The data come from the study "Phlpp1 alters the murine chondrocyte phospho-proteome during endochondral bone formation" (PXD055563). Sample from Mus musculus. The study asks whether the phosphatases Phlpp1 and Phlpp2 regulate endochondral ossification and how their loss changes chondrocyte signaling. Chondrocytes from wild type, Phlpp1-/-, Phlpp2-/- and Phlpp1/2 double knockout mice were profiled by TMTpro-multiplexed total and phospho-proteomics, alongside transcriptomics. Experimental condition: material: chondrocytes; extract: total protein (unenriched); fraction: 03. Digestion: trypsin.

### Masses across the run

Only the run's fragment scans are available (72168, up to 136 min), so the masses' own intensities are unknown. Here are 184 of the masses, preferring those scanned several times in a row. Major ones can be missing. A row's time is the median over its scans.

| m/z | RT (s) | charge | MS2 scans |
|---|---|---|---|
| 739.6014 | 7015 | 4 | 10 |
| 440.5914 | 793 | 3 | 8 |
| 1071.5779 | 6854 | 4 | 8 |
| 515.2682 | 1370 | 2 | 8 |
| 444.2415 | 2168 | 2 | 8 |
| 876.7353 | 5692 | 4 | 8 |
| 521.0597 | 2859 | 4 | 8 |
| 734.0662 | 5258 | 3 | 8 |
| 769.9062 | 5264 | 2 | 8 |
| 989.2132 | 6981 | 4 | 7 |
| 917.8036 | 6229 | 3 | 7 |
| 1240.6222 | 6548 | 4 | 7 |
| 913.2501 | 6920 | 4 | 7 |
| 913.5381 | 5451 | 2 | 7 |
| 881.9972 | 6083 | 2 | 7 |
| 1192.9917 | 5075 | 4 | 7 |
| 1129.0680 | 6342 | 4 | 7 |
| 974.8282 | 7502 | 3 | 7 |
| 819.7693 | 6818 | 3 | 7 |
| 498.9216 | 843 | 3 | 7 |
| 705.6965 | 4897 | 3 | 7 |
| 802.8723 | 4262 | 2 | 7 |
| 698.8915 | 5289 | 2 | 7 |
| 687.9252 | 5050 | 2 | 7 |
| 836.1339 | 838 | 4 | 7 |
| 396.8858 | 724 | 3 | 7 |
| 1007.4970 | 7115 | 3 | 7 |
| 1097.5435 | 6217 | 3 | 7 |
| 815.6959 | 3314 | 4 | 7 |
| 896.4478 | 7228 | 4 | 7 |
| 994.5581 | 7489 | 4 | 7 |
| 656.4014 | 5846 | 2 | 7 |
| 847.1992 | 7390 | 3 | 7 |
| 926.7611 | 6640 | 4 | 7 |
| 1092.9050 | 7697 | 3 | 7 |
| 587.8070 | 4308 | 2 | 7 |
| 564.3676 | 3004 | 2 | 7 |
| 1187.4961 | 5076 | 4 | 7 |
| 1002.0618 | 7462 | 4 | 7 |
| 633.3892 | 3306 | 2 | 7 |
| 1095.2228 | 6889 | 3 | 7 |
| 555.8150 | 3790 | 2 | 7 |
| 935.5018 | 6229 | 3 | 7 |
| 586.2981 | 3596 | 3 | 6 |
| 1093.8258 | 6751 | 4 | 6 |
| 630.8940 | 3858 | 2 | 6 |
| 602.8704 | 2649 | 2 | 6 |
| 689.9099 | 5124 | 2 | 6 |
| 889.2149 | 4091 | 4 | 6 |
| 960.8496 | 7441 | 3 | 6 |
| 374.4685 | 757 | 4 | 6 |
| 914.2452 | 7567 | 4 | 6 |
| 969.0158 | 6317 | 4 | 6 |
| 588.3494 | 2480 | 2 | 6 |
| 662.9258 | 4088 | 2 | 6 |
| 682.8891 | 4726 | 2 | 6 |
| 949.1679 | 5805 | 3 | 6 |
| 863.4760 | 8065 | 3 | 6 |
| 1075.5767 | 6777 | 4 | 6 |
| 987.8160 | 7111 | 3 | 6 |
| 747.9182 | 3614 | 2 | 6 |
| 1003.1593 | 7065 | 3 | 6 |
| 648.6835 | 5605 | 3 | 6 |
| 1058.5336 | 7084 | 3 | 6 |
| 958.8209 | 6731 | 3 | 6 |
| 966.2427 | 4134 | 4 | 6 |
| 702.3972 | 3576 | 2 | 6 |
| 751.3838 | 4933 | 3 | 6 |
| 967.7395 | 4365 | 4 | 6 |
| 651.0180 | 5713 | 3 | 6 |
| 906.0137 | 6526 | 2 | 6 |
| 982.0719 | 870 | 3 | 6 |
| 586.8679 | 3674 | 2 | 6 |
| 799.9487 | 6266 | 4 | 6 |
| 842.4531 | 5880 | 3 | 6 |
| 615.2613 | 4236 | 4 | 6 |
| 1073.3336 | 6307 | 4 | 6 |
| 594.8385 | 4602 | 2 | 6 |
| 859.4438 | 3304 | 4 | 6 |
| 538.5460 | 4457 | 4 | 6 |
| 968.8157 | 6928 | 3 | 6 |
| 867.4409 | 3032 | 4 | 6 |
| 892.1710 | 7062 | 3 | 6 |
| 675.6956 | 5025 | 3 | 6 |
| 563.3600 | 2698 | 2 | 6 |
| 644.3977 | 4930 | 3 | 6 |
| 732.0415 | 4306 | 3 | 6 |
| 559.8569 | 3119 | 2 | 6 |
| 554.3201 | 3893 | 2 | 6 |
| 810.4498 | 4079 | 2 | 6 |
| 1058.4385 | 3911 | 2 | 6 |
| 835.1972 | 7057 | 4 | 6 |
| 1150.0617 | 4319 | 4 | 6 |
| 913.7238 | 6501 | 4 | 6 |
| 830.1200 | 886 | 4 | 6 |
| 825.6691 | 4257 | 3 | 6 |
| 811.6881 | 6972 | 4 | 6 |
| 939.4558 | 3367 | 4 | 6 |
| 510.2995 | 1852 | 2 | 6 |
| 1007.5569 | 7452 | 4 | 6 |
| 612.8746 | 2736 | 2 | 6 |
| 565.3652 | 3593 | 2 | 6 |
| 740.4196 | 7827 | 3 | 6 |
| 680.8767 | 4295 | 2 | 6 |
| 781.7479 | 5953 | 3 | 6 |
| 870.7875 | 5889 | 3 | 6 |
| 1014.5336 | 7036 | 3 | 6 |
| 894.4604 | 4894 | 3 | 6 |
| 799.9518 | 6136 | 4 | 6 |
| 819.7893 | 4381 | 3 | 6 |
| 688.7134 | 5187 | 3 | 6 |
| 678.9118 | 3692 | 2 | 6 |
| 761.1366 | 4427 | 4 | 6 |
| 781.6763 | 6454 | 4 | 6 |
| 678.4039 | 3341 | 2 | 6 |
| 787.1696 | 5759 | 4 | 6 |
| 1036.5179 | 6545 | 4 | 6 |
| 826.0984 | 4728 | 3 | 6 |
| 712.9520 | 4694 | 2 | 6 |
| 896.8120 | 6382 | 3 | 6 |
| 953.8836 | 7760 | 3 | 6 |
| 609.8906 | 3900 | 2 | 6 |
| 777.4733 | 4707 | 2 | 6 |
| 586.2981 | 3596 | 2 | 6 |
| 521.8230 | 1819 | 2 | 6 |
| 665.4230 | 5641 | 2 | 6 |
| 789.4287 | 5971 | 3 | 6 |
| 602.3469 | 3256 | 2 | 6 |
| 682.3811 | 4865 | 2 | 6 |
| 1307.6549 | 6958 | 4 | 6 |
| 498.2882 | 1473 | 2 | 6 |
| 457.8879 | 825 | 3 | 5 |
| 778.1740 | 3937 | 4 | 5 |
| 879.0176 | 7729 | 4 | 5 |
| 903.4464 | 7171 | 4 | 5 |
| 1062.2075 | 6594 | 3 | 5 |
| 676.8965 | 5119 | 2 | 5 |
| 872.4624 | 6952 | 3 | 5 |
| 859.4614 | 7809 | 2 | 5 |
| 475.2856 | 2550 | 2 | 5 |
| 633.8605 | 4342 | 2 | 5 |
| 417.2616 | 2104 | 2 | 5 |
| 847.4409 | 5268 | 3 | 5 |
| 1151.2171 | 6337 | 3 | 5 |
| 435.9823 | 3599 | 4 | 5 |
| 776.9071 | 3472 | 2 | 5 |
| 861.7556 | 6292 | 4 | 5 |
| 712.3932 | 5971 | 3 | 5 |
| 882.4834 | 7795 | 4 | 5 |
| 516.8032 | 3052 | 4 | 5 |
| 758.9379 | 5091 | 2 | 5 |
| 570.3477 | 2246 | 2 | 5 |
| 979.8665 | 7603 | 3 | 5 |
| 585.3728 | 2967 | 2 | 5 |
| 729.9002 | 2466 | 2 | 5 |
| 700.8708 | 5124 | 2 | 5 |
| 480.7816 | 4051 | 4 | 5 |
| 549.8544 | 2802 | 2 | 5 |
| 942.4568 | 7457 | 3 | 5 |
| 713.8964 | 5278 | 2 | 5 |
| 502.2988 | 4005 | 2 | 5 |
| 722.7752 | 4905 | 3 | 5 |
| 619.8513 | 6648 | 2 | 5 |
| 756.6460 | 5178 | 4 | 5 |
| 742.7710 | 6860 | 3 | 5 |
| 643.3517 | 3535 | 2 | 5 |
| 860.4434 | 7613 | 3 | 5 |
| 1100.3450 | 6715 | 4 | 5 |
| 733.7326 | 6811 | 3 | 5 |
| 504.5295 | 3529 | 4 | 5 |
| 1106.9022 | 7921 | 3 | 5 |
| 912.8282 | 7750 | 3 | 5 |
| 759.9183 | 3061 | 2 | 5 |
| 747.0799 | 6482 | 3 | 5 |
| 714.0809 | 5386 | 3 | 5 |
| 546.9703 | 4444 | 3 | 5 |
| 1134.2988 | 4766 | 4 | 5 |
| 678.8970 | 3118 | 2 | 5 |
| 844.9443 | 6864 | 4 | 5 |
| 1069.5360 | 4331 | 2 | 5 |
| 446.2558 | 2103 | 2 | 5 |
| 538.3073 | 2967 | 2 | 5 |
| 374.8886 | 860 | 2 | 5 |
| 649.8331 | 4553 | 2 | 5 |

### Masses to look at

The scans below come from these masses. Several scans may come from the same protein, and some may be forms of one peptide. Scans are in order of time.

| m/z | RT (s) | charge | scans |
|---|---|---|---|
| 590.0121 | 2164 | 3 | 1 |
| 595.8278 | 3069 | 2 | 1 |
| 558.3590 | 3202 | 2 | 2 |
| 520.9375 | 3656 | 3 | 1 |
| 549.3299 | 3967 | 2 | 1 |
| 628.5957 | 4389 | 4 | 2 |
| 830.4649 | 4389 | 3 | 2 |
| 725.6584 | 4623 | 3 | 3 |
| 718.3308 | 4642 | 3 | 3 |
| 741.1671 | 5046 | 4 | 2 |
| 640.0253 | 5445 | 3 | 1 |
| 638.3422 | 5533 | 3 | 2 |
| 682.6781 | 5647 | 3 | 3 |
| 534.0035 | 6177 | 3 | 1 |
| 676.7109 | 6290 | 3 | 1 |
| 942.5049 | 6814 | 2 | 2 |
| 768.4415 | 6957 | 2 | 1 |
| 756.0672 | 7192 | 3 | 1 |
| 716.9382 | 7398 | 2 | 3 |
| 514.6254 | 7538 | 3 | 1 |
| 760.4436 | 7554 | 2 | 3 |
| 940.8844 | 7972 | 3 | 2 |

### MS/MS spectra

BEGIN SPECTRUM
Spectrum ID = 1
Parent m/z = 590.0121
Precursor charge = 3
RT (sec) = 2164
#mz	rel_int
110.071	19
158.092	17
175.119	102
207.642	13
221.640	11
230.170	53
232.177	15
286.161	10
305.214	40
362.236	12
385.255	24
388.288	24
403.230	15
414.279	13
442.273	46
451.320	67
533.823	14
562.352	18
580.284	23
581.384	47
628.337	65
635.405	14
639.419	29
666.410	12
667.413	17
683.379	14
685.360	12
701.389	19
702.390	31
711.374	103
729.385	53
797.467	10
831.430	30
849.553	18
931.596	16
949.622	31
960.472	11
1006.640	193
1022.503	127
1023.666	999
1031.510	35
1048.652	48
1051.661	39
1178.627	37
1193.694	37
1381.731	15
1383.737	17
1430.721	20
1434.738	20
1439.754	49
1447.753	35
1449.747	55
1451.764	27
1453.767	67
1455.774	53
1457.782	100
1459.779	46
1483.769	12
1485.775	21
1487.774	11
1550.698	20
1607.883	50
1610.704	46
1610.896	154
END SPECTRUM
Proposed sequence: [TMTpro]-K[TMTpro]AEEQVQATR (high)
Fragment matches: y1-NH3 (158.092), y1 (175.119), tag ion (305.214), b4 2+ (533.823), y6-NH3 (685.360), y6 (702.390), y7 (831.430), y8 (960.472), y9 (1031.510)

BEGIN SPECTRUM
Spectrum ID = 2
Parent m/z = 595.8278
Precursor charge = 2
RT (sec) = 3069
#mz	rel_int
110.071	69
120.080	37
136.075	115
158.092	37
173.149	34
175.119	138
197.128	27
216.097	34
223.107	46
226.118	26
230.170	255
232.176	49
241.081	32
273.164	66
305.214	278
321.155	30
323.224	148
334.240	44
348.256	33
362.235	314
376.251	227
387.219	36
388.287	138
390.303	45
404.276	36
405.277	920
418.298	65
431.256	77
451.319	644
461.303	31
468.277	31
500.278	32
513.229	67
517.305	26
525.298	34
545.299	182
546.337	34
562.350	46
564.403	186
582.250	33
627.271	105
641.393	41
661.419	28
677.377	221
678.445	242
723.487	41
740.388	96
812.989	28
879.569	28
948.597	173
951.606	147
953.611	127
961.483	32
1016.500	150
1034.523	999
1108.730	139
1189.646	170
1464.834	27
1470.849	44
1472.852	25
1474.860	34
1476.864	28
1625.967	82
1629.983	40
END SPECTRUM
Proposed sequence: [TMTpro]-GYSQIYR (high)
Fragment matches: Y immonium (136.075), y1-NH3 (158.092), y1 (175.119), tag ion (305.214), y2-NH3 (321.155), a1 (334.240), b1 (362.235), b2 (525.298), b4 (740.388)

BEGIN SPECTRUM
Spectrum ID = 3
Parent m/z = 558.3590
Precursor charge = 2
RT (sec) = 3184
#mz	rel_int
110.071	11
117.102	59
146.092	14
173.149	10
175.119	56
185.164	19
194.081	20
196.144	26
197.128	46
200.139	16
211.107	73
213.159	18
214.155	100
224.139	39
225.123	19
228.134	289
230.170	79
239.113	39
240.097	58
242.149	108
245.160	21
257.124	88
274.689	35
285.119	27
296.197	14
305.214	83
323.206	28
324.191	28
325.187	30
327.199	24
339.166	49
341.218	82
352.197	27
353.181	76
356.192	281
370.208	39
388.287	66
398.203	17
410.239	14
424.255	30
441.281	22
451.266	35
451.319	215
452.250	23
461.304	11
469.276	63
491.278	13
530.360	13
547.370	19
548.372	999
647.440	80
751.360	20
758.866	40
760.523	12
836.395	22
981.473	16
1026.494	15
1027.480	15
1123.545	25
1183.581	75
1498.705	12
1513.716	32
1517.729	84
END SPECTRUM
Proposed sequence: VQQLVPK[TMTpro] (very high)
Fragment matches: LV-CO internal (185.164), VP internal (197.128), a2 (200.139), b2-NH3 (211.107), LV internal (213.159), QL-CO internal (214.155), b2 (228.134), QL internal (242.149), QQ internal (257.124), tag ion (305.214), b3-NH3 (339.166), QLV internal (341.218), b3 (356.192), QQL internal (370.208), a4 (441.281), b4-H2O (451.266), y1 (451.319), b4-NH3 (452.250), b4 (469.276), y2-H2O (530.360), y2 (548.372), y3 (647.440), y4 (760.523)

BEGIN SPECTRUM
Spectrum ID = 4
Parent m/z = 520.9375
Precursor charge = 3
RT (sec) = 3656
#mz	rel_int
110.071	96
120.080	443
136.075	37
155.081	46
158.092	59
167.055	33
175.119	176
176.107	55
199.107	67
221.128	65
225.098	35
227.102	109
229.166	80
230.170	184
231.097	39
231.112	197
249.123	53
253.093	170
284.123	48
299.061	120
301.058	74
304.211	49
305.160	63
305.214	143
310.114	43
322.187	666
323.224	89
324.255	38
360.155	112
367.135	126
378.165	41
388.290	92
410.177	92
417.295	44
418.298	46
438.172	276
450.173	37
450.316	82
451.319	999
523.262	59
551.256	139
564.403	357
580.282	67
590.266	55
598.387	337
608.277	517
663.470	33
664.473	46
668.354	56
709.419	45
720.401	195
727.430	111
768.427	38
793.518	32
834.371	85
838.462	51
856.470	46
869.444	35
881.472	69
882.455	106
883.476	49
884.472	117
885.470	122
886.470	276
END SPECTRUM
Proposed sequence: DHGGALGPEEFK[TMTpro] (very high)
Fragment matches: H immonium (110.071), F immonium (120.080), GP internal (155.081), PE-CO internal (199.107), a2 (225.098), PE internal (227.102), b2 (253.093), GPE internal (284.123), tag ion (305.214), b3 (310.114), b4 (367.135), a5 (410.177), b5 (438.172), y1 (451.319), a6 (523.262), b6 (551.256), a7 (580.282), b7-H2O (590.266), y2 (598.387), b7 (608.277), y3-H2O (709.419), y3 (727.430), b9 (834.371), y4-H2O (838.462), y4 (856.470)

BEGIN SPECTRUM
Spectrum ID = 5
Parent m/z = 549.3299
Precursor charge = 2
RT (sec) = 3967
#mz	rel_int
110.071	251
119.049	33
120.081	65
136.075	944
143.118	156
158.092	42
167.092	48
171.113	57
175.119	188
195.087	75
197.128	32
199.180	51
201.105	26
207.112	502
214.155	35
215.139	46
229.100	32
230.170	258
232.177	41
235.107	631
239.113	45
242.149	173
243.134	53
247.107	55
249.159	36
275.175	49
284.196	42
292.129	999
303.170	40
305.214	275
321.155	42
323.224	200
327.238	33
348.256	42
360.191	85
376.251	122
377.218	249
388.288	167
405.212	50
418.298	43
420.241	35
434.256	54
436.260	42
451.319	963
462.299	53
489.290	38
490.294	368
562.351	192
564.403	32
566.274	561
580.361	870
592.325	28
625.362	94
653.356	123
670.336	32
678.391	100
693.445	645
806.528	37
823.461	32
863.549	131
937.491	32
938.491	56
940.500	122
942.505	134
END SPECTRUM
Proposed sequence: YAGLLEK[TMTpro] (high)
Fragment matches: Y immonium (136.075), GL-CO internal (143.118), GL internal (171.113), a2 (207.112), LE-CO internal (215.139), b2 (235.107), AGL internal (242.149), LE internal (243.134), GLL internal (284.196), b3 (292.129), tag ion (305.214), a4 (377.218), b4 (405.212), y1 (451.319), y2-H2O (562.351), y2 (580.361), y3 (693.445), y4 (806.528), y5 (863.549)

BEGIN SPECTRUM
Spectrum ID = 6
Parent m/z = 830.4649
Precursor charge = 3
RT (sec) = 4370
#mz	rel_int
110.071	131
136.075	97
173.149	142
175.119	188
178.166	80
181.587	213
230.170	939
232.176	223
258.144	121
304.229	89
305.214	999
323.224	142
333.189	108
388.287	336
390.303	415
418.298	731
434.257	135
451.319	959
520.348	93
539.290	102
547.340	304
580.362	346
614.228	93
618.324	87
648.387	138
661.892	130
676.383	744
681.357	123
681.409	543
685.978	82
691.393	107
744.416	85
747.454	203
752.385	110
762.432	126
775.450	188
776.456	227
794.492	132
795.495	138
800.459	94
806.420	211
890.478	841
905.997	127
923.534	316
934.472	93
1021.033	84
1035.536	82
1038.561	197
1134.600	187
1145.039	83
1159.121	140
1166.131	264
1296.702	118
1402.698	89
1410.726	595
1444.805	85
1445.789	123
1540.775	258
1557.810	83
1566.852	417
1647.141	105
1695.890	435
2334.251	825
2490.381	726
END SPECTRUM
Proposed sequence: [TMTpro]-IEEVDK[TMTpro]EDEITEK[TMTpro] (very high)
Fragment matches: tag ion (305.214), a1 (390.303), b1 (418.298), y1 (451.319), b2 (547.340), y2 (580.362), a3 (648.387), b6 2+ (661.892), b3 (676.383), y3 (681.409), a4 (747.454), b4 (775.450), y4 (794.492), y8 2+ (800.459), K[TMTpro]EDE internal (806.420), b5 (890.478), y5 (923.534), y6 (1038.561), b8 (1566.852), b9 (1695.890)

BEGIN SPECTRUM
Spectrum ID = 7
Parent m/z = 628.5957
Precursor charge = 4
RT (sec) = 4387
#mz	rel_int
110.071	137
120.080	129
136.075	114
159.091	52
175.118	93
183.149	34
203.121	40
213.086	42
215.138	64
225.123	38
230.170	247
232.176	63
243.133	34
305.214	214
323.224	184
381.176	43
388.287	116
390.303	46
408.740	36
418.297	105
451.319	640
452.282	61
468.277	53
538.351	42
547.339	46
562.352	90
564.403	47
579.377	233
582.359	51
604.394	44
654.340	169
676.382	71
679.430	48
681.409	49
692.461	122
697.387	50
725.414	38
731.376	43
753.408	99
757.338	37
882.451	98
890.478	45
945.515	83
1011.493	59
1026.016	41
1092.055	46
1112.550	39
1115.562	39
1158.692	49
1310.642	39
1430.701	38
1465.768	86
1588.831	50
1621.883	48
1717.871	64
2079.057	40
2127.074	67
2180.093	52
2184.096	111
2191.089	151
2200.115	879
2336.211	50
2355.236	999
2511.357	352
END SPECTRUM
Relative to scan 6, the neutral mass is about 21.98 Da heavier. Recurring here: that scan's b1, b2, b3, b5, y1 and y3. Shifted by that mass: that scan's b9 to 1717.871, y5 to 945.515.
Proposed sequence: [TMTpro]-IEEVDK[TMTpro]EDEITEK[TMTpro] with a sodium ion in place of a proton (+21.982 Da); the site is not settled (high)
Fragment matches: tag ion (305.214), a1 (390.303), b1 (418.297), y1 (451.319), b2 (547.339), y2-H2O (562.352), b3 (676.382), y3 (681.409), b5 (890.478), y5 (945.515), y8 (1621.883), b9 (1717.871), parent (2511.357)

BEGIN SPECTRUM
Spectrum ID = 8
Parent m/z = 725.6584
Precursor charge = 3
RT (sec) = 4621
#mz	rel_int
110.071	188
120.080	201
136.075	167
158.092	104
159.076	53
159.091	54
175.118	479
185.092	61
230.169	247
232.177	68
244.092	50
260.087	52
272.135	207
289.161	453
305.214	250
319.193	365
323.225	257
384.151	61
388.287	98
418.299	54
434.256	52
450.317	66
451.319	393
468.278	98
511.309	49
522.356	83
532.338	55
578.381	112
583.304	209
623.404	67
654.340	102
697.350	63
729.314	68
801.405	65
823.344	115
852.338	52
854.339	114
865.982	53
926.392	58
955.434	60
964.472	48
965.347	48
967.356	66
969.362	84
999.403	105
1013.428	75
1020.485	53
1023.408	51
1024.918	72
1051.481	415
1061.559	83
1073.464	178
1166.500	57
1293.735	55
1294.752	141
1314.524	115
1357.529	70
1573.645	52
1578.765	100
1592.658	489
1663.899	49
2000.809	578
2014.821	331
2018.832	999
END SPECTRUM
Proposed sequence: [TMTpro]-YDAFGEDSSSAMGIENR + a sodium ion in place of a proton (+21.982 Da) (site open) (high)
Fragment matches: F immonium (120.080), Y immonium (136.075), y1-NH3 (158.092), y1 (175.118), y2-NH3 (272.135), y2 (289.161), tag ion (305.214), b1 (468.278), b2 (583.304), b3 (654.340), b4 (801.405), y16 2+ (854.339), y10 (1051.481), y11 (1166.500), y13-NH3 (1357.529), y15 (1592.658)

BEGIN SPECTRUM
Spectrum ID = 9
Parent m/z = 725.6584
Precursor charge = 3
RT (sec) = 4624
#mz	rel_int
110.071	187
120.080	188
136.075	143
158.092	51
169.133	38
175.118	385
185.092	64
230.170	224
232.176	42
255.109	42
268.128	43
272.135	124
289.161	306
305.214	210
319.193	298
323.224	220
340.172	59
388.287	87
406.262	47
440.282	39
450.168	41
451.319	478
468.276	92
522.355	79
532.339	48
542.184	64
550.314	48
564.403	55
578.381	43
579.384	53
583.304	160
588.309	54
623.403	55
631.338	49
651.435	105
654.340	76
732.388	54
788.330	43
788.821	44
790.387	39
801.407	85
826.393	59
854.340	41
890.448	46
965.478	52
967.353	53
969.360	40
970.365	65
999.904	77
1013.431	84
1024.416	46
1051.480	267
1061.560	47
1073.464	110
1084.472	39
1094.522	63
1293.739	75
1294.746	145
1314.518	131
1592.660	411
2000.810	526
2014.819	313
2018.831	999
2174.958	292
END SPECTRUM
The same precursor as scan 8 and at about the same time. Recurring here: scan 8's b2, b3, b4, y1, y2, y10, y15 and y16 2+.
Proposed sequence: [TMTpro]-YDAFGEDSSSAMGIENR + a sodium ion in place of a proton (+21.982 Da) (site open) (high)
Fragment matches: F immonium (120.080), Y immonium (136.075), y1-NH3 (158.092), y1 (175.118), y2-NH3 (272.135), y2 (289.161), tag ion (305.214), a1 (440.282), b1 (468.276), b2 (583.304), y5 (588.309), b3 (654.340), y7 (790.387), b4 (801.407), y16 2+ (854.340), y10 (1051.480), y15 (1592.660), parent (2174.958)

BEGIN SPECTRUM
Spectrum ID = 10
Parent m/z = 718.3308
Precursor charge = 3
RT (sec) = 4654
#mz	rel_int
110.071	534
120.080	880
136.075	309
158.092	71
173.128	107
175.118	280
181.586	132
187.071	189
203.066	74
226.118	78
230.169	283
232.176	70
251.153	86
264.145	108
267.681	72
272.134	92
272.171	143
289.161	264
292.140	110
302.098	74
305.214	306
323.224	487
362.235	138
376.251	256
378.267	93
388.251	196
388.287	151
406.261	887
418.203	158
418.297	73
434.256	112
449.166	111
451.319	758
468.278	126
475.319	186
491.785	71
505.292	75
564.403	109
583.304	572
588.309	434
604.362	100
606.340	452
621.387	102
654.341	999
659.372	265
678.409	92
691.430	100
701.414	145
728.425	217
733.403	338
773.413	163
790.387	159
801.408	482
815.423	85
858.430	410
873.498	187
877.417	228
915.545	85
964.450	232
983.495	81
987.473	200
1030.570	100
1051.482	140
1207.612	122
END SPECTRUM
Against scan 8, this peptide measures about 21.98 Da lighter. Shared peaks include that scan's b1, b2, b3, b4, y1, y2 and y10.
Proposed sequence: [TMTpro]-YDAFGEDSSSAMGIENR (very high)
Fragment matches: F immonium (120.080), Y immonium (136.075), y1-NH3 (158.092), y1 (175.118), DA internal (187.071), DS internal (203.066), y2-NH3 (272.134), y2 (289.161), GED internal (302.098), tag ion (305.214), y3 (418.203), FGED internal (449.166), b1 (468.278), b2 (583.304), y5 (588.309), b3 (654.341), a4 (773.413), y7 (790.387), b4 (801.408), b5 (858.430), y8 (877.417), y9 (964.450), b6 (987.473), y10 (1051.482)

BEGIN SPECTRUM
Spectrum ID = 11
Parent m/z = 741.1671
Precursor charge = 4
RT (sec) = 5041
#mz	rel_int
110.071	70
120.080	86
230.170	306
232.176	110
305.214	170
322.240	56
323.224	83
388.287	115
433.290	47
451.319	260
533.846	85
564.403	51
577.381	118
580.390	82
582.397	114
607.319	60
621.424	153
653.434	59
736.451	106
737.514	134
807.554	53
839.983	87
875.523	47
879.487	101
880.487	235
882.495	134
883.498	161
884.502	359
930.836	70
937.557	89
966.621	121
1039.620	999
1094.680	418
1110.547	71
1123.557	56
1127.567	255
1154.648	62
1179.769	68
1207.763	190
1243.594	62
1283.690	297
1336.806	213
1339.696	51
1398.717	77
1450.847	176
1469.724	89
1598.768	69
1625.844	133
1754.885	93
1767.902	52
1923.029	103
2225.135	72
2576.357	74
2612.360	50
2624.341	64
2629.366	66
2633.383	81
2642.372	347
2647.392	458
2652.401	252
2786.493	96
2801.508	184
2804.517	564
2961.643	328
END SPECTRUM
Proposed sequence: [TMTpro]-K[TMTpro]AGTQIENIDEDFRDGLK[TMTpro] (very high)
Fragment matches: F immonium (120.080), tag ion (305.214), b3 2+ (433.290), y1 (451.319), y2 (564.403), y3 (621.424), y4 (736.451), b1 (737.514), b10 2+ (839.983), y5-NH3 (875.523), b4 (966.621), y6 (1039.620), b5 (1094.680), y7 (1154.648), a6 (1179.769), b6 (1207.763), y8 (1283.690), b7 (1336.806), y9 (1398.717), b8 (1450.847), y11 (1625.844), y12 (1754.885), b12 (1923.029), y17 (2225.135), parent (2961.643)

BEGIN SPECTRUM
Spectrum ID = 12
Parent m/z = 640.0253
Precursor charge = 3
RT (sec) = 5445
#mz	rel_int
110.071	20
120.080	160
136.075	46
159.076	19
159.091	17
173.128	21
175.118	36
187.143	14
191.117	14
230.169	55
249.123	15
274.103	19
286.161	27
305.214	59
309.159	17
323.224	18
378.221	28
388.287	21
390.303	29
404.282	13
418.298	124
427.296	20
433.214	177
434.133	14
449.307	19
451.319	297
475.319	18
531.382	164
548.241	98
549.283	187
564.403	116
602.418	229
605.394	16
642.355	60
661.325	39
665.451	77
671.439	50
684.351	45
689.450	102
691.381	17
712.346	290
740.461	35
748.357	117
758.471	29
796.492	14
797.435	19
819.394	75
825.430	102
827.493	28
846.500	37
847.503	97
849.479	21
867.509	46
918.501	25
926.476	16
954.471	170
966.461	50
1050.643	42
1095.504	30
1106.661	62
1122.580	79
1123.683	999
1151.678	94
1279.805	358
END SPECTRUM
Proposed sequence: [TMTpro]-LLASC[Carbamidomethyl]SADMTIK[TMTpro] (very high)
Fragment matches: SAD internal (274.103), tag ion (305.214), a1 (390.303), b1 (418.298), C[Carbamidomethyl]SAD internal (434.133), y1 (451.319), b2 (531.382), y2 (564.403), b3 (602.418), y3 (665.451), b4-H2O (671.439), b4 (689.450), y4 (796.492), b5 (849.479), b6-H2O (918.501), b8 (1122.580)

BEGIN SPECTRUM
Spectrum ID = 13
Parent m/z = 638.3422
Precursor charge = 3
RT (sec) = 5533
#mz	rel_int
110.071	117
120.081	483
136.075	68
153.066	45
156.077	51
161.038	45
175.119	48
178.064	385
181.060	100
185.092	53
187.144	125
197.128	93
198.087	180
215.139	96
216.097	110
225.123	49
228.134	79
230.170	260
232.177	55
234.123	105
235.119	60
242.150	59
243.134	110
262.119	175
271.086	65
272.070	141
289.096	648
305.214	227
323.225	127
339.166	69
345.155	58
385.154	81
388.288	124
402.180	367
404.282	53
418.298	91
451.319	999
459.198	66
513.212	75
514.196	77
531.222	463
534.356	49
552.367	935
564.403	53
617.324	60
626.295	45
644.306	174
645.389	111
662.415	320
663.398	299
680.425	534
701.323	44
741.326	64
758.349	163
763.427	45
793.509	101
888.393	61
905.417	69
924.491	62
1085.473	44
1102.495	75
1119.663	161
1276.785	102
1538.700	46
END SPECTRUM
Proposed sequence: C[Carbamidomethyl]QLEINFNTLQTK[TMTpro] (very high)
Fragment matches: F immonium (120.081), TL-CO internal (187.144), TL-H2O internal (197.128), NT-H2O internal (198.087), TL internal (215.139), NT internal (216.097), LE-H2O internal (225.123), IN internal (228.134), NF-CO internal (234.123), QL internal (242.150), LE internal (243.134), NF internal (262.119), b2-H2O (271.086), b2-NH3 (272.070), b2 (289.096), tag ion (305.214), b3-NH3 (385.154), b3 (402.180), y1 (451.319), b4-H2O (513.212), b4-NH3 (514.196), b4 (531.222), y2-H2O (534.356), y2 (552.367), b5-H2O (626.295), b5 (644.306), y3-H2O (662.415), y3-NH3 (663.398), y3 (680.425), b6-NH3 (741.326), b6 (758.349), y4 (793.509), b7-NH3 (888.393), b7 (905.417), b9-H2O (1102.495)

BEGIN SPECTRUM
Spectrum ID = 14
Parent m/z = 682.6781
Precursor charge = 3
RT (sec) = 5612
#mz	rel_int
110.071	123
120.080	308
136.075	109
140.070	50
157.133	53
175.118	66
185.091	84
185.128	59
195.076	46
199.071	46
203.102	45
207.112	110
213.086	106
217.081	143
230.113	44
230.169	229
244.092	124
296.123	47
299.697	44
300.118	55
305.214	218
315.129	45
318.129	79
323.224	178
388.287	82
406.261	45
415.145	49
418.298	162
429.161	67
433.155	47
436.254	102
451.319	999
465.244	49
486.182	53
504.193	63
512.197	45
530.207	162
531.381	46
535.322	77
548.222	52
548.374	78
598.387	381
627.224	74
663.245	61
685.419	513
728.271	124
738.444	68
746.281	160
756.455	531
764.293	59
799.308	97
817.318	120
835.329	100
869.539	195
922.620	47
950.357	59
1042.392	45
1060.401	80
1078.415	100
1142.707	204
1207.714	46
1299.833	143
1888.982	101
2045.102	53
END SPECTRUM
Proposed sequence: ETTDTDTADQVIASFK[TMTpro] (very high)
Fragment matches: F immonium (120.080), IA-CO internal (157.133), IA internal (185.128), TD-H2O internal (199.071), a2 (203.102), b2-H2O (213.086), TD internal (217.081), DQ internal (244.092), y2 2+ (299.697), TTD-H2O internal (300.118), tag ion (305.214), ADQ internal (315.129), TTD internal (318.129), b4-H2O (429.161), TDTD internal (433.155), y1 (451.319), b5-H2O (530.207), b5 (548.222), y2 (598.387), b6 (663.245), y3 (685.419), y4-H2O (738.444), b7-H2O (746.281), y4 (756.455), b7 (764.293), b8-H2O (817.318), b8 (835.329), y5 (869.539), b9 (950.357), b10-H2O (1060.401), b10 (1078.415)

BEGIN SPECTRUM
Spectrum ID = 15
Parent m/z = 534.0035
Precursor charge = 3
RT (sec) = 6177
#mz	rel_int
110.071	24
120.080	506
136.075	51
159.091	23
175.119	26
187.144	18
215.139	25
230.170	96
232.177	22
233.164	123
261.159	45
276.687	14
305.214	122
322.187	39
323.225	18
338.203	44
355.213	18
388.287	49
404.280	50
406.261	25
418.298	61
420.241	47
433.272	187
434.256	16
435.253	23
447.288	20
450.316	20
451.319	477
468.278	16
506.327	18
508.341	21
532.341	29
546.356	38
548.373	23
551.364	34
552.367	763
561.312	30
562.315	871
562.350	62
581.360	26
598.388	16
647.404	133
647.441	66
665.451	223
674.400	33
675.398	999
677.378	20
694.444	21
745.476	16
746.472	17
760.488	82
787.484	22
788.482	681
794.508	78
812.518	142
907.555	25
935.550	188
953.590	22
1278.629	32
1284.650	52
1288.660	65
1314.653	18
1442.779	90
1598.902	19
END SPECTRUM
Proposed sequence: [TMTpro]-QELIFLTK[TMTpro] (very high)
Fragment matches: F immonium (120.080), LT-CO internal (187.144), LT internal (215.139), IF-CO internal (233.164), IF internal (261.159), y2 2+ (276.687), tag ion (305.214), b1 (433.272), y1 (451.319), y2 (552.367), b2 (562.315), a3 (647.404), y3-H2O (647.441), y3 (665.451), b3 (675.398), a4 (760.488), b4 (788.482), y4-H2O (794.508), y4 (812.518), a5 (907.555), b5 (935.550)

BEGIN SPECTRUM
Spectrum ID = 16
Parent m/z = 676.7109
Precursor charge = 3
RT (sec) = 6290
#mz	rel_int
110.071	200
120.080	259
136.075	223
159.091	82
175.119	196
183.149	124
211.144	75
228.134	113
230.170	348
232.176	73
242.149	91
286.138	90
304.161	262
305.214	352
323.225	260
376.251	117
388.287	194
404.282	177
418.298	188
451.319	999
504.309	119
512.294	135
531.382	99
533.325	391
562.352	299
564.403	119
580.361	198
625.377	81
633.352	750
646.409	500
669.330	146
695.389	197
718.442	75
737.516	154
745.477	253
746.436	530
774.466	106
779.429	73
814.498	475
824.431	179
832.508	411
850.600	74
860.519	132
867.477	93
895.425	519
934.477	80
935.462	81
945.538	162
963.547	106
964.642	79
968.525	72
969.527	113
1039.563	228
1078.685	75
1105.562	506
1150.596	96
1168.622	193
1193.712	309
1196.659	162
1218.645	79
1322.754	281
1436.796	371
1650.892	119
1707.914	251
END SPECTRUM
Proposed sequence: [TMTpro]-VEIVSMLQEDEK[TMTpro] (very high)
Fragment matches: tag ion (305.214), b1 (404.282), y1 (451.319), b2 (533.325), y2-H2O (562.352), y2 (580.361), b3 (646.409), y3 (695.389), b4 (745.477), b5-H2O (814.498), y4 (824.431), b5 (832.508), y5-H2O (934.477), y5-NH3 (935.462), b6-H2O (945.538), b6 (963.547)

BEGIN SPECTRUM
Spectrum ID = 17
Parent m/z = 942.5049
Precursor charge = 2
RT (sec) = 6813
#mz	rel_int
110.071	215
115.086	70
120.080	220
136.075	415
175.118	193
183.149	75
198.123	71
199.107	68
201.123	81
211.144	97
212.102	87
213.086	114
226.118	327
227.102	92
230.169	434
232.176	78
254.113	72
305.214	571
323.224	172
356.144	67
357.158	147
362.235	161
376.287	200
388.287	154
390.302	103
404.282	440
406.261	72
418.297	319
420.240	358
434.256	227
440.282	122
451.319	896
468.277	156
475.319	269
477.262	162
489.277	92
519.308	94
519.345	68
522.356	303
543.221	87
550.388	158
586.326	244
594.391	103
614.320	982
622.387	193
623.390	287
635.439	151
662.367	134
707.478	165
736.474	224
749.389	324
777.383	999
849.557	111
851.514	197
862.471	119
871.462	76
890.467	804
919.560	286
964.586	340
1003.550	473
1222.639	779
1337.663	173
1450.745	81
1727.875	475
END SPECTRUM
Proposed sequence: [TMTpro]-EIN[Deamidated]GLASYLENLSR (moderate)
Fragment matches: Y immonium (136.075), y1 (175.118), tag ion (305.214), a1 (406.261), b1 (434.256), y4 (489.277), a2 (519.345), b3 (662.367), y11 (1222.639), y12 (1337.663), y13 (1450.745)

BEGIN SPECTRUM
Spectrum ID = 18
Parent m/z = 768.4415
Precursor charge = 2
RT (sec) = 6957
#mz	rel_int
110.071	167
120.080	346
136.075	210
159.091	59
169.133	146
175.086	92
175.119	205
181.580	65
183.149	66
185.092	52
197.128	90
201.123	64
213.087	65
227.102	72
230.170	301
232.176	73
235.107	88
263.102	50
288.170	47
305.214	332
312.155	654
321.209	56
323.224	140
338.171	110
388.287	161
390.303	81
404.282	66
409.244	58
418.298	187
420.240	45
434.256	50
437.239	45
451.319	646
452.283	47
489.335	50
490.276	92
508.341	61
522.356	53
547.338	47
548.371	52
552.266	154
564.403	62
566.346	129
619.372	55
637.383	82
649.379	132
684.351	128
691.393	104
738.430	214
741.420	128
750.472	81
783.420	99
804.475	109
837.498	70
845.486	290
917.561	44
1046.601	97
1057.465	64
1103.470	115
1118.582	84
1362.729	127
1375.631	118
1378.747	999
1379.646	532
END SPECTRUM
Proposed sequence: [TMTpro]-LASDLLEW[Oxidation]IR (moderate)
Fragment matches: W immonium (159.091), y1 (175.119), tag ion (305.214), a1 (390.303), b1 (418.298), b2 (489.335), y3 (490.276), a3 (548.371), b4 (691.393), b5 (804.475), y6 (845.486), b6 (917.561), b7 (1046.601), y9 (1118.582)

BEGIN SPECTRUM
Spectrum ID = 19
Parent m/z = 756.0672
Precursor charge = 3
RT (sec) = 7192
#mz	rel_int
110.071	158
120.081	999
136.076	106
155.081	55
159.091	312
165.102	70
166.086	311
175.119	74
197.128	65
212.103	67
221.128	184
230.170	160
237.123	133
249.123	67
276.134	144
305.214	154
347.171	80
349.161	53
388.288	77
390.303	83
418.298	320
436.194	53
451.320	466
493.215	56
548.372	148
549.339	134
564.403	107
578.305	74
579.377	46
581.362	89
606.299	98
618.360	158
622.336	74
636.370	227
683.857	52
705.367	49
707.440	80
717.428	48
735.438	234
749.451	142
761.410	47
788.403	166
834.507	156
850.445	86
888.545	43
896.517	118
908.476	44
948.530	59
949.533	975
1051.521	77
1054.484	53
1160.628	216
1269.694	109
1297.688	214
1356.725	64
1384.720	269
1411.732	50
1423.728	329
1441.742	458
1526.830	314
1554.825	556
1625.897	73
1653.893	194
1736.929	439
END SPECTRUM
Proposed sequence: [TMTpro]-IMSVVDPNHSGLVTFQAF (very high)
Fragment matches: H immonium (110.071), F immonium (120.081), y1 (166.086), PN internal (212.103), TF-CO internal (221.128), y2 (237.123), TF internal (249.123), FQ internal (276.134), tag ion (305.214), y3-H2O (347.171), PNH internal (349.161), a1 (390.303), b1 (418.298), PNHS internal (436.194), PNHSG internal (493.215), b2 (549.339), PNHSGL internal (606.299), b3-H2O (618.360), b3 (636.370), b10-H2O 2+ (683.857), a4 (707.440), b4-H2O (717.428), b4 (735.438), b5 (834.507), b6 (949.533), b8 (1160.628), a9 (1269.694), b9 (1297.688), a10 (1356.725), b10 (1384.720), b11-H2O (1423.728), b11 (1441.742), a12 (1526.830), b12 (1554.825), a13 (1625.897), b13 (1653.893), b14-H2O (1736.929)

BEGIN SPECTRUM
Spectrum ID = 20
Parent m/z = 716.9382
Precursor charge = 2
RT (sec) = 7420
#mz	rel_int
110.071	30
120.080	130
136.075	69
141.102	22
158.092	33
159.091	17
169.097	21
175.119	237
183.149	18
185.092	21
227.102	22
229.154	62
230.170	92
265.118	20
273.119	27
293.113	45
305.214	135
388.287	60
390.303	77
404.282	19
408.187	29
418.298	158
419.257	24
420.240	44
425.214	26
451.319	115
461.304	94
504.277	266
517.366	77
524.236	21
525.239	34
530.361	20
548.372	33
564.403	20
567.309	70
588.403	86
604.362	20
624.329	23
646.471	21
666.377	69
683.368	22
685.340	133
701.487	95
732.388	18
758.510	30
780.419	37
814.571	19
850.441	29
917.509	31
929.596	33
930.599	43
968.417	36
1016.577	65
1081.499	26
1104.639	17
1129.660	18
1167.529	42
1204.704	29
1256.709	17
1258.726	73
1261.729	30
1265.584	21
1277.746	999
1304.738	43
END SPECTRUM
Proposed sequence: [TMTpro]-LVALLDTLDR (very high)
Fragment matches: y1-NH3 (158.092), y1 (175.119), y2-NH3 (273.119), tag ion (305.214), a1 (390.303), b1 (418.298), y4 (504.277), b2 (517.366), b3 (588.403), b4 (701.487), y6 (732.388), b5 (814.571), b6 (929.596)

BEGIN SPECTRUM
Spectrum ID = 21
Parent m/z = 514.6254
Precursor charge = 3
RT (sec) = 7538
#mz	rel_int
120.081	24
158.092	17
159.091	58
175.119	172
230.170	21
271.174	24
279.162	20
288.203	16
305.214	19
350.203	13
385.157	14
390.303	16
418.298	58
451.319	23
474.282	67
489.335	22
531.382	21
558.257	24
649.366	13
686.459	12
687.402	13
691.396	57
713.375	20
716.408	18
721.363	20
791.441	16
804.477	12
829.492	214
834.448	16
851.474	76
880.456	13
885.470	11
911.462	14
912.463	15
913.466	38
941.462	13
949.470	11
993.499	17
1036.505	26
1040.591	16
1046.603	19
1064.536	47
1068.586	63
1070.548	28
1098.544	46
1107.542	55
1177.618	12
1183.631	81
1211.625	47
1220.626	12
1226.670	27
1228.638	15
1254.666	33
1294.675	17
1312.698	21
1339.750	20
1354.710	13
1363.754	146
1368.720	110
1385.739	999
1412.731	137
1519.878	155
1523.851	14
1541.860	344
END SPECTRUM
Proposed sequence: [TMTpro]-LASDLLEWIR with a sodium ion in place of a proton (+21.982 Da) (unlocalised) (high)
Fragment matches: y1-NH3 (158.092), W immonium (159.091), y1 (175.119), y2-NH3 (271.174), y2 (288.203), tag ion (305.214), a1 (390.303), b1 (418.298), y3 (474.282), b2 (489.335), b4 (713.375), y5 (716.408), y6 (829.492), y7-NH3 (949.470), y8-NH3 (1036.505), a7 (1040.591), b7 (1068.586), y9-NH3 (1107.542), a8 (1226.670), b8 (1254.666), parent (1541.860)

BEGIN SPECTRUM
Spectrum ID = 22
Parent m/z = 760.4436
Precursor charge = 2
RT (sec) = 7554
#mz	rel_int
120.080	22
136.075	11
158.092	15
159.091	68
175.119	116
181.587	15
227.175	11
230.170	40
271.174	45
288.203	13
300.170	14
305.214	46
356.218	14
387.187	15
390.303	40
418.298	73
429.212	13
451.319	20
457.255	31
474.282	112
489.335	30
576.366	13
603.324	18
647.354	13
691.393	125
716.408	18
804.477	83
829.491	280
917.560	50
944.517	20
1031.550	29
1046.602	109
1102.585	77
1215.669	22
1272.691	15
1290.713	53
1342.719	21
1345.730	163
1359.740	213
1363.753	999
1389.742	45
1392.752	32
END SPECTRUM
Compared with scan 21, this peptide measures about 21.98 Da lighter. Shared peaks include scan 21's b1, b2, y1, y2, y3, y5 and y6. Shifted by that mass: that scan's b4 to 691.393, b7 to 1046.602.
Proposed sequence: [TMTpro]-LASDLLEWIR (very high)
Fragment matches: y1-NH3 (158.092), W immonium (159.091), y1 (175.119), LL internal (227.175), y2-NH3 (271.174), y2 (288.203), WI internal (300.170), tag ion (305.214), LLE internal (356.218), ASDL internal (387.187), a1 (390.303), b1 (418.298), LEW internal (429.212), y3-NH3 (457.255), y3 (474.282), b2 (489.335), b3 (576.366), y4 (603.324), b4 (691.393), y5 (716.408), b5 (804.477), y6 (829.491), b6 (917.560), y7 (944.517), y8 (1031.550), b7 (1046.602), y9 (1102.585)

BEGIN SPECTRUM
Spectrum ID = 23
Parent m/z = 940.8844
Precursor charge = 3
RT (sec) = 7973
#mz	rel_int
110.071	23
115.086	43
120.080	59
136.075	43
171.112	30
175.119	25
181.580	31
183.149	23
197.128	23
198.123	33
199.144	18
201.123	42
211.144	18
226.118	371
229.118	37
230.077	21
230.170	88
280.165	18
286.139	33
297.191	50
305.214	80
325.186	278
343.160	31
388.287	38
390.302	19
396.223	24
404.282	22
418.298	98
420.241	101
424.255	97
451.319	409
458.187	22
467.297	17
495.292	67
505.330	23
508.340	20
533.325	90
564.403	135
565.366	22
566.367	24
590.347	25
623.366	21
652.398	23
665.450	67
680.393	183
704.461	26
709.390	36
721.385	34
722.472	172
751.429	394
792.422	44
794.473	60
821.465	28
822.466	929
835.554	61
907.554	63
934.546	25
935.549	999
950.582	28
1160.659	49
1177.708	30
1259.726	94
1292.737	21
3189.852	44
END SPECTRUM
Proposed sequence: [TMTpro]-DLFAALPQVVAVDINDLGTIK[TMTpro] (very high)
Fragment matches: F immonium (120.080), VA internal (171.112), LP-CO internal (183.149), PQ-CO internal (198.123), VV internal (199.144), DI-CO internal (201.123), LP internal (211.144), PQ internal (226.118), DI internal (229.118), ND internal (230.077), AVD internal (286.139), tag ion (305.214), PQV internal (325.186), DIN internal (343.160), b1 (420.241), PQVV internal (424.255), y1 (451.319), DIND internal (458.187), PQVVA internal (495.292), a2 (505.330), b2 (533.325), y2 (564.403), a3 (652.398), y3 (665.450), b3 (680.393), y4-H2O (704.461), y4 (722.472), b4 (751.429), a5 (794.473), b5 (822.466), y5 (835.554), a6 (907.554), y15-H2O 2+ (934.546), b6 (935.549), y6 (950.582), b8 (1160.659), y8 (1177.708), b9 (1259.726), y9 (1292.737)

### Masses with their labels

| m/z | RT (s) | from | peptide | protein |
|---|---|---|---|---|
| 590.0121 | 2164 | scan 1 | [TMTpro]-K[TMTpro]AEEQVQATR | Tax1bp1 |
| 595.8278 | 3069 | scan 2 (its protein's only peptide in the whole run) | [TMTpro]-GYSQIYR | Tmem192 (rests on one peptide) |
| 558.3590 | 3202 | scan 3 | VQQLVPK[TMTpro] | Actn4 |
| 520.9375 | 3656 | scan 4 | DHGGALGPEEFK[TMTpro] | Actn4 |
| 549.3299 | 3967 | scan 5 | YAGLLEK[TMTpro] | Pafah1b1 |
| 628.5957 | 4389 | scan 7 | [TMTpro]-IEEVDK[TMTpro]EDEITEK[TMTpro] with a sodium ion in place of a proton (+21.982 Da) (unlocalised) | Nop58 |
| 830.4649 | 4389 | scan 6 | [TMTpro]-IEEVDK[TMTpro]EDEITEK[TMTpro] | Nop58 |
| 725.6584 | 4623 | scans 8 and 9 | [TMTpro]-YDAFGEDSSSAMGIENR plus a sodium ion in place of a proton (+21.982 Da), site not determined | Nop58 |
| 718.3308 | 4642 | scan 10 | [TMTpro]-YDAFGEDSSSAMGIENR | Nop58 |
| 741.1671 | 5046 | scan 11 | [TMTpro]-K[TMTpro]AGTQIENIDEDFRDGLK[TMTpro] | Actn4 |
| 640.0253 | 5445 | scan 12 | [TMTpro]-LLASC[Carbamidomethyl]SADMTIK[TMTpro] | Pafah1b1 |
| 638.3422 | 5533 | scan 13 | C[Carbamidomethyl]QLEINFNTLQTK[TMTpro] | Actn4 (or a close relative) |
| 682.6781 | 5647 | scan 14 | ETTDTDTADQVIASFK[TMTpro] | Actn4 |
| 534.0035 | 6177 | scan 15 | [TMTpro]-QELIFLTK[TMTpro] | Tax1bp1 |
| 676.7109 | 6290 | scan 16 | [TMTpro]-VEIVSMLQEDEK[TMTpro] | Ppp4r3b |
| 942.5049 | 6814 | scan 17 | [TMTpro]-EIN[Deamidated]GLASYLENLSR (uncertain) | Tax1bp1, if the peptide is right |
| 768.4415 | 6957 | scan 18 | [TMTpro]-LASDLLEW[Oxidation]IR (uncertain) | Actn4 (or a close relative), if the peptide is right |
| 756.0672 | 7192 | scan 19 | [TMTpro]-IMSVVDPNHSGLVTFQAF | Actn4 |
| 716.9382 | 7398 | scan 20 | [TMTpro]-LVALLDTLDR | Ptpa |
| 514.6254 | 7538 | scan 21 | [TMTpro]-LASDLLEWIR with a sodium ion in place of a proton (+21.982 Da) (unlocalised) | Actn4 (or a close relative) |
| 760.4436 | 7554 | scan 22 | [TMTpro]-LASDLLEWIR | Actn4 (or a close relative) |
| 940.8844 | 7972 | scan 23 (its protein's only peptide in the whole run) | [TMTpro]-DLFAALPQVVAVDINDLGTIK[TMTpro] | Ripor1 (rests on one peptide) |

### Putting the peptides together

- Scans 1 and 15: 2 peptides of Tax1-binding protein 1 homolog (Tax1bp1, Q3UKC1). These scans cover residues 358-375 of its 814 residues. Scan 17 may belong here too.
- Scans 3, 4, 11, 13, 14, 19, 21 and 22: 7 peptides of Alpha-actinin-4 (Actn4, P57780). These scans cover residues 67-84, 302-311, 352-364, 627-633, 781-792, 815-832 and 839-854 of its 912 residues. 2 of the peptides could also come from a close relative. Scan 18 may belong here too.
- Scans 5 and 12: 2 peptides of Platelet-activating factor acetylhydrolase IB subunit beta (Pafah1b1, P63005). These scans cover residues 47-53 and 164-175 of its 410 residues.
- Scans 6, 7, 8, 9 and 10: 2 peptides of Nucleolar protein 58 (Nop58, Q6DFW4). These scans cover residues 372-388 and 445-457 of its 536 residues.